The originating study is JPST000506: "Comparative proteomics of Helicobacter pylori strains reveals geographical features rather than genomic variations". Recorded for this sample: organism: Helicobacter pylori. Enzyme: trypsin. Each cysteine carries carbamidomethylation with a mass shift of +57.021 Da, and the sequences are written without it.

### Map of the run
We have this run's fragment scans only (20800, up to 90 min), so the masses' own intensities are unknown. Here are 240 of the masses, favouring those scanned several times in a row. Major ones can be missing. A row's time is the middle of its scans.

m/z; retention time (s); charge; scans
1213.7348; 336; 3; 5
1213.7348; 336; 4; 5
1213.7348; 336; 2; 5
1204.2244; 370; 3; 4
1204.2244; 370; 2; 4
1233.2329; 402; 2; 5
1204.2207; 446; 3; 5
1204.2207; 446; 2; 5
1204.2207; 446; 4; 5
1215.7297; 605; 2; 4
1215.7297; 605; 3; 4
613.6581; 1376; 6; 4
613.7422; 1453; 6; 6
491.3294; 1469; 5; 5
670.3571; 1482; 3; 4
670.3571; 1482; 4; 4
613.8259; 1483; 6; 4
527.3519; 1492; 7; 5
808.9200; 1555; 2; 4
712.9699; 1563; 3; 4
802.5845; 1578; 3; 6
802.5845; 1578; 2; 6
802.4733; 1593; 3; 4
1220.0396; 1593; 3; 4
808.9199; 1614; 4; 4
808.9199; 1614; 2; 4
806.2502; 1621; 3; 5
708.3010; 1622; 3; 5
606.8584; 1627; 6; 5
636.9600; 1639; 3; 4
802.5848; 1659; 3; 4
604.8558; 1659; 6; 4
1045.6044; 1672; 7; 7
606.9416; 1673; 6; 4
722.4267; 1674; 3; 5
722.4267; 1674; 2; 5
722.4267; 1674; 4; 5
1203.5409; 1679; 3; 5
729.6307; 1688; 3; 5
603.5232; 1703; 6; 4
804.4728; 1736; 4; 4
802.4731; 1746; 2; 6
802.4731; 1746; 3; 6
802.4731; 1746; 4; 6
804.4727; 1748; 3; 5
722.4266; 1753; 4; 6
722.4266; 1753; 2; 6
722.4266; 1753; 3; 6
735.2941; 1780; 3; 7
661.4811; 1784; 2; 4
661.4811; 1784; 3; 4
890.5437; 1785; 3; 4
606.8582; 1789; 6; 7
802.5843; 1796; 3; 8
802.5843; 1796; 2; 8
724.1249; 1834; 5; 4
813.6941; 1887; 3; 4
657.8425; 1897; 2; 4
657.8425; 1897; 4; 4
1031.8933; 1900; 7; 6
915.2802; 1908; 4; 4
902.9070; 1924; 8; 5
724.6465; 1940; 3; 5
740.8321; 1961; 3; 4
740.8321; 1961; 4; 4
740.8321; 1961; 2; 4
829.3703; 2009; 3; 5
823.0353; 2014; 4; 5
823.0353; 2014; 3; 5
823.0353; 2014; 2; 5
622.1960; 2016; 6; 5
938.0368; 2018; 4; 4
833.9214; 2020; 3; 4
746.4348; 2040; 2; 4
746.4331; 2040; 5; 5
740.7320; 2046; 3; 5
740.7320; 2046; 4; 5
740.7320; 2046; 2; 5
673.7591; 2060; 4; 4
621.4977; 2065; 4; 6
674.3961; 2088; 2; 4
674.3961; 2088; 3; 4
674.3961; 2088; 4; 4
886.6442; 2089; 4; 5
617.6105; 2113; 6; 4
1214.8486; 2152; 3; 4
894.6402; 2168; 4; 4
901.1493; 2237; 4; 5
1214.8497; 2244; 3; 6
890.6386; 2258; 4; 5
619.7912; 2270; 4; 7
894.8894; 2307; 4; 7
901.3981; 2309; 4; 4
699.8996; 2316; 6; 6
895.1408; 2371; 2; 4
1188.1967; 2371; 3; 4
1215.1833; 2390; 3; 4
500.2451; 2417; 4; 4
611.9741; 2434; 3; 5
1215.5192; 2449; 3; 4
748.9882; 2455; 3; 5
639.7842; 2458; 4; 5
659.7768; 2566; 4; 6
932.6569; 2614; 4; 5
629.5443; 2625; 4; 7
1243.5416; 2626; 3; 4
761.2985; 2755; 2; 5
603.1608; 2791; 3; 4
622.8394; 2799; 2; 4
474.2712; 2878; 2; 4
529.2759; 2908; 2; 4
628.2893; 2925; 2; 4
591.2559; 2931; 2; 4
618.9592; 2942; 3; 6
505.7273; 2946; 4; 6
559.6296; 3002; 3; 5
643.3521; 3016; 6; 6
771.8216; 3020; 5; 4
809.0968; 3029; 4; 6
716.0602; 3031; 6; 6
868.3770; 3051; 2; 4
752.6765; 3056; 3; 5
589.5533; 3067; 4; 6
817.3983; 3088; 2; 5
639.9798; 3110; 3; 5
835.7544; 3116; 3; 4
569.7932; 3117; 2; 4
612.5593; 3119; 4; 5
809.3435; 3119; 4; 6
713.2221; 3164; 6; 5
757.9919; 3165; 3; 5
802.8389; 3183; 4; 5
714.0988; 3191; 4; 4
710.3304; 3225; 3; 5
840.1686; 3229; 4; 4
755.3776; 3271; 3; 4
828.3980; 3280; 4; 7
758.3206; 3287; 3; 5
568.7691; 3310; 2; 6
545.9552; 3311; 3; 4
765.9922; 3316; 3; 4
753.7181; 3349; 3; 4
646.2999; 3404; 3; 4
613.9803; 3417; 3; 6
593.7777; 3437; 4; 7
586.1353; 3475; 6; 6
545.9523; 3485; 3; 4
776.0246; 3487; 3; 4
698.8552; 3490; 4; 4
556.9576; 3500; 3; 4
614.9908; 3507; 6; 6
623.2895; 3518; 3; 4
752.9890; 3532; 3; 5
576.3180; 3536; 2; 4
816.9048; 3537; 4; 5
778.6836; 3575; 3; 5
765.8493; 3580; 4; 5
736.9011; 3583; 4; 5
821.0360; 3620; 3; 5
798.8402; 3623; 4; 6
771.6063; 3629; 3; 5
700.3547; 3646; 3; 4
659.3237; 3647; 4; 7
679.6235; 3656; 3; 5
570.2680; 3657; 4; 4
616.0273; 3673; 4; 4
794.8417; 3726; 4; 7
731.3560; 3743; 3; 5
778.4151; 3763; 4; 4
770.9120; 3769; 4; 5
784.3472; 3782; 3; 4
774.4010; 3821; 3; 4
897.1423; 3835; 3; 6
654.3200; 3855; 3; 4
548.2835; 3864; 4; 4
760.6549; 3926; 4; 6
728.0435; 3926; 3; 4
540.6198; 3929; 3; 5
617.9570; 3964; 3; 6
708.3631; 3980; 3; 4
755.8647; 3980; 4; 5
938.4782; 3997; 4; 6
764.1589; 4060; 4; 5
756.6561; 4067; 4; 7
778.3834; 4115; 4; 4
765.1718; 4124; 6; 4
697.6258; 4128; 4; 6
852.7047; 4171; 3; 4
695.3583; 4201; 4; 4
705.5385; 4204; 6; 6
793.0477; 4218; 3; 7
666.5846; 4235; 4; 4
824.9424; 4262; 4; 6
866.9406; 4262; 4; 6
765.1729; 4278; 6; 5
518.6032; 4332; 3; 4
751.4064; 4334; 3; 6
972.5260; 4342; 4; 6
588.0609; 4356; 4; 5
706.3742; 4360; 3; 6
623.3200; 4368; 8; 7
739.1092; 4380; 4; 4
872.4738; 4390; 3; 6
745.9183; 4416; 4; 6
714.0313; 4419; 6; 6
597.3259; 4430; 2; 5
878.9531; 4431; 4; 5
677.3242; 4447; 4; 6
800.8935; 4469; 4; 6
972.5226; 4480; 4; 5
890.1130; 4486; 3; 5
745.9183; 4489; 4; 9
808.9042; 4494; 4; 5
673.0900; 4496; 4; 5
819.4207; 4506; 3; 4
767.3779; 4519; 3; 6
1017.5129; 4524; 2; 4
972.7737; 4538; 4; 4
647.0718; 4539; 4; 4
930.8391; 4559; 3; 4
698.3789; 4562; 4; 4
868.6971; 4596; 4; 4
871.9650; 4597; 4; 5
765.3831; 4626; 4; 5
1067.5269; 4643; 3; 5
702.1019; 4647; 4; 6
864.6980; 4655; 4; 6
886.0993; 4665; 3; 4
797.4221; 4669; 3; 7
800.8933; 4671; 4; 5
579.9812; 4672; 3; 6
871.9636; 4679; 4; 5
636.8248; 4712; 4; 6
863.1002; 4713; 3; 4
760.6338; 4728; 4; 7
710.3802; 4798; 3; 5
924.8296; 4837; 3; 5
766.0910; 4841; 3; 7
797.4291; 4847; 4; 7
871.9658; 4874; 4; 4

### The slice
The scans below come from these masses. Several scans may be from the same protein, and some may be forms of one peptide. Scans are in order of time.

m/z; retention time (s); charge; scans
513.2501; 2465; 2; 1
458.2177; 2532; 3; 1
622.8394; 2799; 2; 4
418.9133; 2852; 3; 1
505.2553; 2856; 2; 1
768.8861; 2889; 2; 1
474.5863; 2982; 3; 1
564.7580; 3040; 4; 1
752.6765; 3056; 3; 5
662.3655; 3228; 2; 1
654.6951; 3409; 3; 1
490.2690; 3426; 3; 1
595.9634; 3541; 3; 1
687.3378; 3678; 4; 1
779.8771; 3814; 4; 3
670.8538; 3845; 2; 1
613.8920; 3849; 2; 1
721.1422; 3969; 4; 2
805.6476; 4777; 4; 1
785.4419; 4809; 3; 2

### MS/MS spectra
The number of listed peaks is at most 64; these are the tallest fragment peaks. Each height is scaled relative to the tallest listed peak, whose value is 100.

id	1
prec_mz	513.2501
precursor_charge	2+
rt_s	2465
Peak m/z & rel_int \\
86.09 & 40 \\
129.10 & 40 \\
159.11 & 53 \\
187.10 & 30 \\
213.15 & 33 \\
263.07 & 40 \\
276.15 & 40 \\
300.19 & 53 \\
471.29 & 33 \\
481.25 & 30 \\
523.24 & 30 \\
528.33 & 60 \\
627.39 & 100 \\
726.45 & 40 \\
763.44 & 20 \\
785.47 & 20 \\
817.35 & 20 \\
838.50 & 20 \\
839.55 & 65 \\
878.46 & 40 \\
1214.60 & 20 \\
Top candidate: M(ox)DFINIEK
Estimated probability: 0.90
Fragment assignments: 263.07 is b(2), 276.15 is y(2), 481.25 is precursor-CH4SO^2, 763.44 is y(6), 878.46 is y(7)

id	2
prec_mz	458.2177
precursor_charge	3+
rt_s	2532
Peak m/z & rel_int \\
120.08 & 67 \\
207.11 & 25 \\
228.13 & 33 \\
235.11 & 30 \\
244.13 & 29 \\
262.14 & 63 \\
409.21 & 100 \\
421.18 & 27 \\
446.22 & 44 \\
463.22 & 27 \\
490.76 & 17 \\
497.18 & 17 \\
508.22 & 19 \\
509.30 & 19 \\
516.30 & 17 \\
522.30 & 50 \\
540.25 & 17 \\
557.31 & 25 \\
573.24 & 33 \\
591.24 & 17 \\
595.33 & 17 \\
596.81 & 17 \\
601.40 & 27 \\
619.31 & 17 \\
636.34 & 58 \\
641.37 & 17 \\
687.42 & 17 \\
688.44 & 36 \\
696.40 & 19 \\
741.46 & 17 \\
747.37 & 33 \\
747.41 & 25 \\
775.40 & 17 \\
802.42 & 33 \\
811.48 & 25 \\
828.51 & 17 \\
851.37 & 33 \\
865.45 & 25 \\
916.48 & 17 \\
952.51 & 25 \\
Top candidate: FSDASTQNLFDK
Estimated probability: 0.99
Fragment assignments: 120.08 is F immonium, 207.11 is a(2), 228.13 is NL internal, 235.11 is b(2), 244.13 is y(2)-H2O, 262.14 is y(2), 409.21 is y(3), 421.18 is b(4), 508.22 is b(5), 522.30 is y(4), 591.24 is b(6)-H2O, 619.31 is y(5)-NH3, 636.34 is y(5), 747.37 is y(6)-NH3, 851.37 is b(8), 865.45 is y(7)

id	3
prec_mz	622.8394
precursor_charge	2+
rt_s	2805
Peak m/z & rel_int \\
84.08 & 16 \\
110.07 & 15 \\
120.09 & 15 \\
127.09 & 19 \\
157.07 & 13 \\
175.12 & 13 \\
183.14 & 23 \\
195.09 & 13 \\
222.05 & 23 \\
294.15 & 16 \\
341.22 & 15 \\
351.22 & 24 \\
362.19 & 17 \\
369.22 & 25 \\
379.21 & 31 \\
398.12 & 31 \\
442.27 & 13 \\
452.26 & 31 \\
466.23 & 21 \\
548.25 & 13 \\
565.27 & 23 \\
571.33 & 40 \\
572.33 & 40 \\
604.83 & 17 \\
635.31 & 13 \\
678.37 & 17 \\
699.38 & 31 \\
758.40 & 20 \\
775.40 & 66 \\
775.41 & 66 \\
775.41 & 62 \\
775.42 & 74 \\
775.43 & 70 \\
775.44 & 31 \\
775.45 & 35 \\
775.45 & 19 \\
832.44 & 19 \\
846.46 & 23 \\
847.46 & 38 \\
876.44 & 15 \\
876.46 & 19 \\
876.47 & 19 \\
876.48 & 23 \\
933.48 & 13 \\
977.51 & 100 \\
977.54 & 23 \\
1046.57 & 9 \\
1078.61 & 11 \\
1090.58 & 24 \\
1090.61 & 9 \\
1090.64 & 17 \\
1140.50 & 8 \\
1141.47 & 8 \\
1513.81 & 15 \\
Top candidate: GPLTTPIGEGFR
Estimated probability: 0.99
Fragment assignments: 127.09 is a(2), 175.12 is y(1), 341.22 is a(4), 369.22 is b(4), 379.21 is y(3), 452.26 is b(5)-H2O, 548.25 is y(5)-NH3, 565.27 is y(5), 775.41 is y(7), 876.46 is y(8), 977.51 is y(9), 1090.58 is y(10)

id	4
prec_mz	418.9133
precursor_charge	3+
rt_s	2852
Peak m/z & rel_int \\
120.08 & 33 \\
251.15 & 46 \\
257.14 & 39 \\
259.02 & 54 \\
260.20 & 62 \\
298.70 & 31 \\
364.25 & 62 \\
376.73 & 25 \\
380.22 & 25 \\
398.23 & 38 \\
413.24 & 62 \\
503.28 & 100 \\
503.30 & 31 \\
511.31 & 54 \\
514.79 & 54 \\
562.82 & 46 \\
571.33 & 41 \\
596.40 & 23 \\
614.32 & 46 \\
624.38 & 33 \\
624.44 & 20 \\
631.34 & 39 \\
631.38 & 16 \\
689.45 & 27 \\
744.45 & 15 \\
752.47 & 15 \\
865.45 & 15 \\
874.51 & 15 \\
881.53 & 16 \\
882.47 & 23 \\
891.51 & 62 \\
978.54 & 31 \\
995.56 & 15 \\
Top candidate: LIHFLQNELK
Estimated probability: 0.99
Fragment assignments: 120.08 is F immonium, 251.15 is IH internal, 260.20 is y(2), 376.73 is b(6)^2, 413.24 is precursor-NH3^3, 503.28 is y(4), 511.31 is b(4), 514.79 is y(8)^2, 562.82 is y(9)-NH3^2, 571.33 is y(9)^2, 614.32 is y(5)-NH3, 624.38 is b(5), 631.34 is y(5), 891.51 is y(7)

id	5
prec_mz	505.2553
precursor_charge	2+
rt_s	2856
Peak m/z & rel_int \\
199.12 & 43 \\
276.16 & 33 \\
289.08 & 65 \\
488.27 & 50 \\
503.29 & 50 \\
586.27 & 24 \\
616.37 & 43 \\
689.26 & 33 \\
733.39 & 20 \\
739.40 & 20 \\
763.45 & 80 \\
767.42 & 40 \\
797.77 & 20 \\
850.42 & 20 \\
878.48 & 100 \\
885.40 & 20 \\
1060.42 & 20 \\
Top candidate: MDFINIEK
Estimated probability: 0.90
Fragment assignments: 276.16 is y(2), 616.37 is y(5), 878.48 is y(7)

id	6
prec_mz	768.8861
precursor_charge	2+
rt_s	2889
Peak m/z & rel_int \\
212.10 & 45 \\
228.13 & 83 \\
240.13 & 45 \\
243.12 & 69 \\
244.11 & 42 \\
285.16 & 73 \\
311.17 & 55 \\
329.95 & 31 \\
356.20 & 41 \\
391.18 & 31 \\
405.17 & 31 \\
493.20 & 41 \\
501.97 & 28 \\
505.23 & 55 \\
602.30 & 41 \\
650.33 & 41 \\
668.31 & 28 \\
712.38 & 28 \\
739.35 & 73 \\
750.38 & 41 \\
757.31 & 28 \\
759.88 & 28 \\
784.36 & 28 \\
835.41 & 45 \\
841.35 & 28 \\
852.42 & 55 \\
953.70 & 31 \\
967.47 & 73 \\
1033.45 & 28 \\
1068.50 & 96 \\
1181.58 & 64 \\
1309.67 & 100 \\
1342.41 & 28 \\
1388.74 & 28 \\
Top candidate: LNGAITDLSFNEDK
Estimated probability: 0.99
Fragment assignments: 228.13 is b(2), 285.16 is b(3), 356.20 is b(4), 391.18 is y(3), 505.23 is y(4), 739.35 is y(6), 759.88 is precursor-H2O^2, 852.42 is y(7), 1068.50 is y(9), 1181.58 is y(10)

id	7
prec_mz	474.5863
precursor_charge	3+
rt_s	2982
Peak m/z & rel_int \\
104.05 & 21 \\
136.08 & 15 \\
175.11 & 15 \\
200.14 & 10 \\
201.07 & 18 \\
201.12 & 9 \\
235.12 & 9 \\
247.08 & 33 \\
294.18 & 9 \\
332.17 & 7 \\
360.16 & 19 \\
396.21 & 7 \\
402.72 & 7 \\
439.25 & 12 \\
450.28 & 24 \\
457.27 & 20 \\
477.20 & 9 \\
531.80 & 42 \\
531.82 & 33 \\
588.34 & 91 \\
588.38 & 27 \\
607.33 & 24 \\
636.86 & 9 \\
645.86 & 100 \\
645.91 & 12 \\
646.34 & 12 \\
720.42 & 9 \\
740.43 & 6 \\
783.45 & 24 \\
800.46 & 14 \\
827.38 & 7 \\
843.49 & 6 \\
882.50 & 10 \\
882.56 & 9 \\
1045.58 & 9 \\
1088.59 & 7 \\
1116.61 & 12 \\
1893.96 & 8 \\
Top candidate: MDLYVCLRPVR
Estimated probability: 0.90
Fragment assignments: 104.05 is M immonium, 136.08 is Y immonium, 360.16 is b(3), 531.80 is y(8)^2, 588.34 is y(9)^2, 636.86 is y(10)-H2O^2, 645.86 is y(10)^2, 800.46 is y(6), 882.50 is y(7)-NH3

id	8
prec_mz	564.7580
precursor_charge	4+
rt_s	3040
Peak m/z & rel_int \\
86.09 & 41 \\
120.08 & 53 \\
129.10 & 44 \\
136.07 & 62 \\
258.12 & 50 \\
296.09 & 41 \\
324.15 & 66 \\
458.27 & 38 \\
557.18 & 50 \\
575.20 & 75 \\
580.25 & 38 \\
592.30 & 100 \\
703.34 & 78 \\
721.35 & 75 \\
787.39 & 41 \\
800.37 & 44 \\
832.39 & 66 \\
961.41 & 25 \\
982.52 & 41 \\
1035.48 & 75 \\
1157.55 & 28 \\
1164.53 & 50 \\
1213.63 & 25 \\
Top candidate: ENSEDIYAGIEWQEGSTEAK
Estimated probability: 0.90
Fragment assignments: 86.09 is L/I immonium, 136.07 is Y immonium, 557.18 is b(5)-H2O, 575.20 is b(5), 592.30 is y(6), 703.34 is y(13)^2, 721.35 is y(7), 832.39 is y(15)-H2O^2, 961.41 is b(9)-H2O, 1035.48 is y(9), 1164.53 is y(10)

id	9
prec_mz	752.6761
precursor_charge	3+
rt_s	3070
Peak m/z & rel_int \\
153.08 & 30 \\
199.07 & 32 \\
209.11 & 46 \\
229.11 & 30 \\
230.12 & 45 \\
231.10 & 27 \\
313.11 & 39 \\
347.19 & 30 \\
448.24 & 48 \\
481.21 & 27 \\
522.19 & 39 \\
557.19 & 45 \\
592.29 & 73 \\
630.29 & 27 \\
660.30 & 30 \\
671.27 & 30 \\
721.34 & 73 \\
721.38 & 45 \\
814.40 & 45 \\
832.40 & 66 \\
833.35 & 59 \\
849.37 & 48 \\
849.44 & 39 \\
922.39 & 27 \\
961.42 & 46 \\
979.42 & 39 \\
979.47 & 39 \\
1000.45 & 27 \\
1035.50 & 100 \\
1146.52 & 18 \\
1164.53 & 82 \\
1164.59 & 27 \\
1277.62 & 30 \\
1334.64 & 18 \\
The same neutral mass as scan 8, in a different charge state. Shared peaks include scan 8's y(6), y(7), y(9) and y(10).
Top candidate: ENSEDIYAGIEWQEGSTEAK
Estimated probability: 0.90
Fragment assignments: 313.11 is b(3)-H2O, 347.19 is y(3), 448.24 is y(4), 557.19 is b(5)-H2O, 592.29 is y(6), 630.29 is y(11)-H2O^2, 671.27 is b(6)-NH3, 721.34 is y(7), 832.40 is y(15)-H2O^2, 833.35 is b(7)-H2O, 922.39 is b(8), 961.42 is b(9)-H2O, 979.42 is b(9), 1035.50 is y(9), 1146.52 is y(10)-H2O, 1164.53 is y(10), 1277.62 is y(11), 1334.64 is y(12)

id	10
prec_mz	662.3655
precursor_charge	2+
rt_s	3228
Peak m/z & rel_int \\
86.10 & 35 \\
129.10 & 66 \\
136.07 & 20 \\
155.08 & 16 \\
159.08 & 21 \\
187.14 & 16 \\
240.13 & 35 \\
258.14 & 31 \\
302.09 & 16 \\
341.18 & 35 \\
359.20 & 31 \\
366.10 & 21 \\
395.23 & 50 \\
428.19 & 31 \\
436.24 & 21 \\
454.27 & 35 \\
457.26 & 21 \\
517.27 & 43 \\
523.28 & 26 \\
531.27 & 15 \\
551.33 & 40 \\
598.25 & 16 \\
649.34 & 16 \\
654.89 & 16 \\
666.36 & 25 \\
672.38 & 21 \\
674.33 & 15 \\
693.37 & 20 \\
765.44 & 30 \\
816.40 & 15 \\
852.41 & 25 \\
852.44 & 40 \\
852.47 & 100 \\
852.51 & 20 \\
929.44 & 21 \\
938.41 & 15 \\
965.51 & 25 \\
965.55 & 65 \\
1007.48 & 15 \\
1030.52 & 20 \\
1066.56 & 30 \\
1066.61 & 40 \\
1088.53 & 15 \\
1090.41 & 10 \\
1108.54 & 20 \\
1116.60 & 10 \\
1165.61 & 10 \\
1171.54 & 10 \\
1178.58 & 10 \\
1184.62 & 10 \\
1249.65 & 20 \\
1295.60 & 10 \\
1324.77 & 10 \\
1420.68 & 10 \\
Top candidate: GTVTLSVDGVTFK
Estimated probability: 0.99
Fragment assignments: 86.10 is L/I immonium, 159.08 is b(2), 240.13 is b(3)-H2O, 258.14 is b(3), 341.18 is b(4)-H2O, 359.20 is b(4), 395.23 is y(3), 454.27 is b(5)-H2O, 551.33 is y(5), 666.36 is y(6), 852.44 is y(8), 965.55 is y(9), 1066.56 is y(10), 1249.65 is y(12)-NH3

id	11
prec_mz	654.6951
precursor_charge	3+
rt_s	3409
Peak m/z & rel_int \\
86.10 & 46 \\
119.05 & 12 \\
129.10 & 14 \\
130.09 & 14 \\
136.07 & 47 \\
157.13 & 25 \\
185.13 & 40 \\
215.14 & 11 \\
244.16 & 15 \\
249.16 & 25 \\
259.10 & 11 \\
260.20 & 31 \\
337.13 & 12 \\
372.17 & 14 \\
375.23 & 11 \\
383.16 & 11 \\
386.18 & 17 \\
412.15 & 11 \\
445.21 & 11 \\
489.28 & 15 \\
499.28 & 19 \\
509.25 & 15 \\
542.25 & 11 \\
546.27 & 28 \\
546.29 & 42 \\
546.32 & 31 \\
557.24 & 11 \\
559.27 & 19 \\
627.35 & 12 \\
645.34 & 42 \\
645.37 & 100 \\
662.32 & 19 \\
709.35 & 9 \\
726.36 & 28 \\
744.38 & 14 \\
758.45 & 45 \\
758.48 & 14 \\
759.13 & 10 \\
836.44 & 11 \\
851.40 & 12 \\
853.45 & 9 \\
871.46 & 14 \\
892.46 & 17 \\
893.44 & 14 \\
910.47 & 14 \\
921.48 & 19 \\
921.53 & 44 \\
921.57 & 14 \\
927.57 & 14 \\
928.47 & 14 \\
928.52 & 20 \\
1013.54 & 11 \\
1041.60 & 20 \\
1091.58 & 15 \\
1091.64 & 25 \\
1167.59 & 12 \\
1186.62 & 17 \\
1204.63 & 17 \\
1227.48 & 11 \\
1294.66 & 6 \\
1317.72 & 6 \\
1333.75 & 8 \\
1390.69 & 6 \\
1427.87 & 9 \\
Top candidate: AILTTENQGLYLVGNDLK
Estimated probability: 0.90
Fragment assignments: 86.10 is L/I immonium, 129.10 is y(1)-H2O, 136.07 is Y immonium, 157.13 is a(2), 185.13 is b(2), 260.20 is y(2), 375.23 is y(3), 489.28 is y(4), 546.29 is y(5), 546.32 is y(10)^2, 627.35 is y(6)-H2O, 645.37 is y(6), 726.36 is b(7)-NH3, 758.45 is y(7), 853.45 is b(8)-H2O, 871.46 is b(8), 910.47 is b(9)-H2O, 921.53 is y(8), 928.47 is b(9), 1091.64 is y(10), 1186.62 is b(11)-H2O, 1204.63 is b(11), 1317.72 is b(12), 1333.75 is y(12)

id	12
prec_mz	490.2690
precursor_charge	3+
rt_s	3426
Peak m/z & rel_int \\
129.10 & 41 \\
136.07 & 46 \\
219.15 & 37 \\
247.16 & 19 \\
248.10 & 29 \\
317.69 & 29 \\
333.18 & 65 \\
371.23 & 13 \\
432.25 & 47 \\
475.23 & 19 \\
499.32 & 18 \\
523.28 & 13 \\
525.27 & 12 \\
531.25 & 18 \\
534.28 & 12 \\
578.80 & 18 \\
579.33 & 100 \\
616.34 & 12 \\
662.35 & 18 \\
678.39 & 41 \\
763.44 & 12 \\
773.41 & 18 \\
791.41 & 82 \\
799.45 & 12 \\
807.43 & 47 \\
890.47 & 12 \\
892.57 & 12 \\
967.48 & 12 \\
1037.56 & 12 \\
Top candidate: KIAWYEVFVGEK
Estimated probability: 0.99
Fragment assignments: 333.18 is y(3), 432.25 is y(4), 578.80 is y(9)^2, 579.33 is y(5), 662.35 is y(11)-NH3^2, 678.39 is y(6), 773.41 is b(6)-H2O, 791.41 is b(6), 807.43 is y(7), 890.47 is b(7), 1037.56 is b(8)

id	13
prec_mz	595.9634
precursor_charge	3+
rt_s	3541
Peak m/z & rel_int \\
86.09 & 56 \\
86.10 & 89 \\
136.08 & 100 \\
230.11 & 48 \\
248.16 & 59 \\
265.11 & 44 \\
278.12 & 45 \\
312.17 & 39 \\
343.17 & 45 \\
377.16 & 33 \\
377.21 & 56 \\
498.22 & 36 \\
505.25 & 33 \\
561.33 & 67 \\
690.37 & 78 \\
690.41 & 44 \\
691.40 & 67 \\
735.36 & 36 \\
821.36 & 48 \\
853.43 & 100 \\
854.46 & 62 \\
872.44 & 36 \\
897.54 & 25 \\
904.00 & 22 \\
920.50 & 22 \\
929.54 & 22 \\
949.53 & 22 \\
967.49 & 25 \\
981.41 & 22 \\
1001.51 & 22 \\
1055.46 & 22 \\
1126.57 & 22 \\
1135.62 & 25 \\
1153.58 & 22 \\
Top candidate: GGLYNEDALYEALETK
Estimated probability: 0.90
Fragment assignments: 86.09 is L/I immonium, 136.08 is Y immonium, 248.16 is y(2), 377.21 is y(3), 561.33 is y(5), 690.37 is y(6), 853.43 is y(7)

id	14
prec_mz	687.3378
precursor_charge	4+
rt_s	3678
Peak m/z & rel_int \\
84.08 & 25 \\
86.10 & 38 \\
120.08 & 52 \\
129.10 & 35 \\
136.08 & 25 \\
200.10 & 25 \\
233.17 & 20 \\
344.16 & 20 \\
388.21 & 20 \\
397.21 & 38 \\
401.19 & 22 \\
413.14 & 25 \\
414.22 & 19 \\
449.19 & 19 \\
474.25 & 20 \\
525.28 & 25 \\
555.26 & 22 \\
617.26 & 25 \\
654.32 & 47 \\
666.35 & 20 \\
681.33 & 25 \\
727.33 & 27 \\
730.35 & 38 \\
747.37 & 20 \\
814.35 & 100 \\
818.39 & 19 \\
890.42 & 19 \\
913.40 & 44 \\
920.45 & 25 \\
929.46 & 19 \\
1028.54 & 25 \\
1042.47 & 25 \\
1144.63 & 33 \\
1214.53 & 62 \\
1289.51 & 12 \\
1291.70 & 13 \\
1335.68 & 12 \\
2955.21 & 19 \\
Top candidate: VYANEGIAQVVFLQGDEVCEQSYK
Estimated probability: 0.90
Fragment assignments: 84.08 is K-NH3 immonium, 120.08 is F immonium, 129.10 is y(1)-H2O, 136.08 is Y immonium, 397.21 is y(3), 617.26 is b(6)-NH3, 654.32 is y(5), 730.35 is b(7)-NH3, 747.37 is b(7), 814.35 is y(6), 818.39 is b(8), 913.40 is y(7), 1042.47 is y(8), 1144.63 is b(11), 1214.53 is y(10), 1291.70 is b(12)

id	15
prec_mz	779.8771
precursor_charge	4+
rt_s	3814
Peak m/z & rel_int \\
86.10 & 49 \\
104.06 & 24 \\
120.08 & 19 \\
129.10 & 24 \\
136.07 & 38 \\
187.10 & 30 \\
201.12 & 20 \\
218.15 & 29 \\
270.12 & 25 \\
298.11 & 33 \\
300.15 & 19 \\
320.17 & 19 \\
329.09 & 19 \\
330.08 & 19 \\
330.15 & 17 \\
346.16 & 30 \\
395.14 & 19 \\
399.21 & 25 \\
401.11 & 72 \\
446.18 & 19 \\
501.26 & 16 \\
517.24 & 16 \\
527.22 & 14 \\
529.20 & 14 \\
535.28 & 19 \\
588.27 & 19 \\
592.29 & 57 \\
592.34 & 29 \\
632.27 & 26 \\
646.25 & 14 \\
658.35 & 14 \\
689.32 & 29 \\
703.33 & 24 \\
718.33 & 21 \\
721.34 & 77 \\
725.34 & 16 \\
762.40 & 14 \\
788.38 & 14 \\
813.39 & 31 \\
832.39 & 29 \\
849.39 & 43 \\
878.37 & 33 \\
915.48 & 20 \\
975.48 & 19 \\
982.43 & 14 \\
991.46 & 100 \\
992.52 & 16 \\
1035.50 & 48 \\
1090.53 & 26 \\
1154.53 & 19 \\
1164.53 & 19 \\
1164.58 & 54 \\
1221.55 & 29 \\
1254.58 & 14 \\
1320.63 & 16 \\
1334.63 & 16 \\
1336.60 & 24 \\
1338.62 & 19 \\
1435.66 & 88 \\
Relative to scan 9, the neutral mass is about 860.47 Da heavier. Shared peaks include that scan's y(6), y(7), y(10) and y(12).
Top candidate: VDMVIFRENSEDIYAGIEWQEGSTEAK
Estimated probability: 0.90
Fragment assignments: 120.08 is F immonium, 136.07 is Y immonium, 201.12 is y(2)-NH3, 218.15 is y(2), 535.28 is y(5), 592.29 is y(6), 703.33 is y(13)^2, 718.33 is b(12)^2, 721.34 is y(7), 832.39 is y(15)-H2O^2, 849.39 is y(8), 1164.53 is y(10), 1254.58 is b(21)-NH3^2, 1320.63 is b(11), 1334.63 is y(12), 1336.60 is y(23)^2, 1435.66 is b(12)

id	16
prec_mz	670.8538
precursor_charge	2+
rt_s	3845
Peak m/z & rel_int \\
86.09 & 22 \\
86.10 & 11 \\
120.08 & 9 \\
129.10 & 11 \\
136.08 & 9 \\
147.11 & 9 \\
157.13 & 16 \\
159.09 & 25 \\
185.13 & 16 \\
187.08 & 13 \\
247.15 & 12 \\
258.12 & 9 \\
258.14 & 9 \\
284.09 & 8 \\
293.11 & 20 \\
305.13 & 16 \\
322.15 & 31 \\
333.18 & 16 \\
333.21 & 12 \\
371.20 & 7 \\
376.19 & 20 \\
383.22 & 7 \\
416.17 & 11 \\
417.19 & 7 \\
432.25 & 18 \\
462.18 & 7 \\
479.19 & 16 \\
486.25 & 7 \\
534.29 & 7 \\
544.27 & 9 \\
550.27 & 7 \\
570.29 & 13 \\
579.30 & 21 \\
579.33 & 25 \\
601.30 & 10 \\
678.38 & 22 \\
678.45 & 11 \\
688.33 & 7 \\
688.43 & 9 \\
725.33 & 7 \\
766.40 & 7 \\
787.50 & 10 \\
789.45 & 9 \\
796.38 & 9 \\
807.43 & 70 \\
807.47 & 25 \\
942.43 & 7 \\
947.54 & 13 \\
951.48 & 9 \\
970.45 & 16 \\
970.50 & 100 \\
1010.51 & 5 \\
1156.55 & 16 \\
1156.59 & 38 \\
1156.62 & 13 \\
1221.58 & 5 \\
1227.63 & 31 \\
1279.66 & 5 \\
Compared with scan 12, this peptide measures about 128.09 Da lighter. Shared peaks include scan 12's y(3), y(4), y(6) and y(7).
Top candidate: IAWYEVFVGEK
Estimated probability: 0.99
Fragment assignments: 120.08 is F immonium, 147.11 is y(1), 185.13 is b(2), 258.14 is y(2)-H2O, 333.18 is y(3), 432.25 is y(4), 479.19 is WYE internal, 579.30 is y(5), 678.38 is y(6), 807.43 is y(7), 970.50 is y(8), 1156.55 is y(9), 1227.63 is y(10)

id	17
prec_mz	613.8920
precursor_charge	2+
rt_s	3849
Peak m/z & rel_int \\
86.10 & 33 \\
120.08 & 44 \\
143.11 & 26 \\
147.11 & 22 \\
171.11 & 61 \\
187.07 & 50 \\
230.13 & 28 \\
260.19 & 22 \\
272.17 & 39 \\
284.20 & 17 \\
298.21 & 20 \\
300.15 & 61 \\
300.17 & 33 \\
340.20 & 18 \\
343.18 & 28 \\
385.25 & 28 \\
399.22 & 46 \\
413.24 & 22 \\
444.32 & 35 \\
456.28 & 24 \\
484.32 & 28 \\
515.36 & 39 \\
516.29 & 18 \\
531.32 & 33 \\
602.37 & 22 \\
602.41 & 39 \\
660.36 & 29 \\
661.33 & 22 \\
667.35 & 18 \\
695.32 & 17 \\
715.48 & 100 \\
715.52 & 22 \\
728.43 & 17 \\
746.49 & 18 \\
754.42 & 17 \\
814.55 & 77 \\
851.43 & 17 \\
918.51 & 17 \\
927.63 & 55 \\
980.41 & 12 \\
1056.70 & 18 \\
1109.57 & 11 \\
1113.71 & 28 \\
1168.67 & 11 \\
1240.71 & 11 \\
Top candidate: LGELVISALALK
Estimated probability: 0.99
Fragment assignments: 86.10 is L/I immonium, 171.11 is b(2), 272.17 is a(3), 300.15 is b(3), 413.24 is b(4), 444.32 is y(4), 515.36 is y(5), 715.48 is y(7), 814.55 is y(8), 927.63 is y(9), 1113.71 is y(11)

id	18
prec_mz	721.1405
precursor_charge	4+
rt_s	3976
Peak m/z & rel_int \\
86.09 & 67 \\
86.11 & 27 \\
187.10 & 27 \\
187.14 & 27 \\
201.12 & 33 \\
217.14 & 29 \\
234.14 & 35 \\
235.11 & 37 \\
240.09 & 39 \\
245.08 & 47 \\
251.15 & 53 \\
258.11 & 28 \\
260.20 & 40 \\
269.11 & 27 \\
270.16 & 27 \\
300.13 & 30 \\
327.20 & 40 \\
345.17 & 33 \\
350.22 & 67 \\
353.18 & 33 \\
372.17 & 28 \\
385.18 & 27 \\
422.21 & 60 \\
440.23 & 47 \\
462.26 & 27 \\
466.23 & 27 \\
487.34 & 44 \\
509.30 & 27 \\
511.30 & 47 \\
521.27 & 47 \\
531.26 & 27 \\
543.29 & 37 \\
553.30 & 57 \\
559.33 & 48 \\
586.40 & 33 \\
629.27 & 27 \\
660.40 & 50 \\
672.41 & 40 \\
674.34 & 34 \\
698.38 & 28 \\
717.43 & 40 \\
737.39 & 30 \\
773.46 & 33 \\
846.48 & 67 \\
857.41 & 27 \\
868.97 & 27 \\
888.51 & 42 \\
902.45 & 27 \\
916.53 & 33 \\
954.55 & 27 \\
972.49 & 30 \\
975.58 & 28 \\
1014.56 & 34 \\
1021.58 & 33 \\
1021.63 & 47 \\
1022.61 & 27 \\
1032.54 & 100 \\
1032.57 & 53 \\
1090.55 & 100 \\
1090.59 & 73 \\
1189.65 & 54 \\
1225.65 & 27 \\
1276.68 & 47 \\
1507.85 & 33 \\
Top candidate: LHVPNHPIIPFIEGDGIGSDITPAMIK
Estimated probability: 0.90
Fragment assignments: 251.15 is b(2), 350.22 is b(3), 511.30 is b(9)^2, 559.33 is y(5), 698.38 is b(6), 773.46 is y(7), 868.97 is b(16)^2, 1021.58 is b(9), 1032.54 is y(10), 1507.85 is b(13)

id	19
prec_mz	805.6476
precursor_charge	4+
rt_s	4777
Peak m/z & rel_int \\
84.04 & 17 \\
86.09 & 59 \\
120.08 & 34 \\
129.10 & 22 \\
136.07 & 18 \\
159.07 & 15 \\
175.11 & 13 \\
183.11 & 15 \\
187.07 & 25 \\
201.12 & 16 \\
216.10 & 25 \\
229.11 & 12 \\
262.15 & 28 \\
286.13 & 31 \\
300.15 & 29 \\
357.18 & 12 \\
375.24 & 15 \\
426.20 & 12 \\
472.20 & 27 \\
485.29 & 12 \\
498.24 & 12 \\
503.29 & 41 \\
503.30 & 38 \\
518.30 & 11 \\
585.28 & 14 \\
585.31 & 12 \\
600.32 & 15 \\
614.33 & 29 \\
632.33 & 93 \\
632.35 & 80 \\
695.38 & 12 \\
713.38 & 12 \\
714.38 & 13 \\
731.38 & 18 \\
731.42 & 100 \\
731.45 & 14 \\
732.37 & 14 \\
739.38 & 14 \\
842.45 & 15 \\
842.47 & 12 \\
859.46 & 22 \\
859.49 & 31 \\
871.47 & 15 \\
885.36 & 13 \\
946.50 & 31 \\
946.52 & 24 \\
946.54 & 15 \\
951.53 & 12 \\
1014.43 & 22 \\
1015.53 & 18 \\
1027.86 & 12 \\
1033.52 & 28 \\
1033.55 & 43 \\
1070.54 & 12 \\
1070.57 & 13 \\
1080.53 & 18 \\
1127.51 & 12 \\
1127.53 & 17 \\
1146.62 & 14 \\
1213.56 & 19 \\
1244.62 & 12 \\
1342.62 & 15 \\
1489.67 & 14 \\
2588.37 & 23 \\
Top candidate: DAIGDLFSQITESAHTEEELSSKVEQLSR
Estimated probability: 0.95
Fragment assignments: 84.04 is E-H2O immonium, 187.07 is b(2), 216.10 is SQ internal, 262.15 is y(2), 300.15 is b(3), 357.18 is b(4), 375.24 is y(3), 472.20 is b(5), 485.29 is y(4)-H2O, 503.29 is y(4), 585.28 is b(6), 614.33 is y(5)-H2O, 632.33 is y(5), 714.38 is y(6)-NH3, 731.42 is y(6), 732.37 is b(7), 842.47 is y(7)-NH3, 859.49 is y(7), 946.52 is y(8), 1015.53 is y(9)-H2O, 1033.55 is y(9), 1080.53 is y(19)^2, 1146.62 is y(10), 1244.62 is y(22)^2

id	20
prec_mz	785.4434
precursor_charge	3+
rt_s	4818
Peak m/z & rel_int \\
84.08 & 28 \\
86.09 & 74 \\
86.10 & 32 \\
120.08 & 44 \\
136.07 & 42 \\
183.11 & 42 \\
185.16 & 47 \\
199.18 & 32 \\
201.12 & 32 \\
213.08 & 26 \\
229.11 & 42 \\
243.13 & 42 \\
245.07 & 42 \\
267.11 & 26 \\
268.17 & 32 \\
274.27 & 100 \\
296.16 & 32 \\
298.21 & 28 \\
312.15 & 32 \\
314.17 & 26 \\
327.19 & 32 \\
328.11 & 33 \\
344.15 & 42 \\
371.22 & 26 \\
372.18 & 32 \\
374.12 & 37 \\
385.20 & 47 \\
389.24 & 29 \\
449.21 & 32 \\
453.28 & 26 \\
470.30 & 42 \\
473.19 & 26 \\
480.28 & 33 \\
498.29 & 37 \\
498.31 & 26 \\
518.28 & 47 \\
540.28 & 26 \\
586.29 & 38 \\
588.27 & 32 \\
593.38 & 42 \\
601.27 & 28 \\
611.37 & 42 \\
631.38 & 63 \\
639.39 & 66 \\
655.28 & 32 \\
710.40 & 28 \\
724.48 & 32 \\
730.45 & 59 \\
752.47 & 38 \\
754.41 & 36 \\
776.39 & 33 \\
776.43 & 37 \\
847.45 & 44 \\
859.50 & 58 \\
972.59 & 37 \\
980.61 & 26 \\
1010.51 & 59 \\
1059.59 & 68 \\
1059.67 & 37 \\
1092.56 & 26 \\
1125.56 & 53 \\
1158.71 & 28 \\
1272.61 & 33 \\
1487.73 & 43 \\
Top candidate: EALALIIVDEEVSLEVLEELK
Estimated probability: 0.90
Fragment assignments: 84.08 is K-NH3 immonium, 296.16 is b(3)-H2O, 314.17 is b(3), 371.22 is y(3)-H2O, 385.20 is b(4), 389.24 is y(3), 480.28 is b(5)-H2O, 498.29 is b(5), 518.28 is y(4), 611.37 is b(6), 1059.59 is y(9)

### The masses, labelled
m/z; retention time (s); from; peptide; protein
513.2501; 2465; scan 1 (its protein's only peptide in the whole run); M(ox)DFINIEK; leuS (rests on one peptide)
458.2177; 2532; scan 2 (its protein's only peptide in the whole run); FSDASTQNLFDK; Outer membrane beta-barrel protein (A0AB37UYZ6) (rests on one peptide)
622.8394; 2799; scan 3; GPLTTPIGEGFR; icd
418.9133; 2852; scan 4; LIHFLQNELK; icd
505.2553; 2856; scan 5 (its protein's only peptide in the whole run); MDFINIEK; leuS (rests on one peptide)
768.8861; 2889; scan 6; LNGAITDLSFNEDK; a variant or close relative of Disulfide bond formation protein B (A0ABD7CBW6)
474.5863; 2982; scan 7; MDLYVCLRPVR; icd
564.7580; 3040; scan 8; ENSEDIYAGIEWQEGSTEAK; a variant or close relative of icd
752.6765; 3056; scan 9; ENSEDIYAGIEWQEGSTEAK; a variant or close relative of icd
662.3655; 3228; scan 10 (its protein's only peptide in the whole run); GTVTLSVDGVTFK; vdlD (rests on one peptide)
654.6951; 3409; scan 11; AILTTENQGLYLVGNDLK; Disulfide bond formation protein B (A0ABD7CBW6)
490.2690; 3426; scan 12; KIAWYEVFVGEK; icd
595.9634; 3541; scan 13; GGLYNEDALYEALETK; D-3-phosphoglycerate dehydrogenase (A0A293TZX6)
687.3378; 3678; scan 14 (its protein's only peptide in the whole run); VYANEGIAQVVFLQGDEVCEQSYK; dcd (rests on one peptide)
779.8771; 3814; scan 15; VDMVIFRENSEDIYAGIEWQEGSTEAK; a variant or close relative of icd
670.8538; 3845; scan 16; IAWYEVFVGEK; icd
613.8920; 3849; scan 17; LGELVISALALK; Disulfide bond formation protein B (A0ABD7CBW6)
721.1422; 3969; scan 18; LHVPNHPIIPFIEGDGIGSDITPAMIK; icd
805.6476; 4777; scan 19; DAIGDLFSQITESAHTEEELSSKVEQLSR; Chemotaxis protein (A0AAE5U7Q5)
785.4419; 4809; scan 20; EALALIIVDEEVSLEVLEELK; D-3-phosphoglycerate dehydrogenase (A0A293TZX6)

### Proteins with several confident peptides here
- Scans 3, 4, 7, 8, 9, 12, 15, 16 and 18: 8 peptides of Isocitrate dehydrogenase [NADP] (icd, P56063) or of its close relatives.
- Scans 6, 11 and 17: 3 peptides of Disulfide bond formation protein B (HGK51_02920, A0ABD7CBW6) or of its close relatives.
- Scans 13 and 20: 2 peptides of D-3-phosphoglycerate dehydrogenase (HK440_05880, A0A293TZX6). These scans cover residues 234-249 and 491-511 of its 524 residues.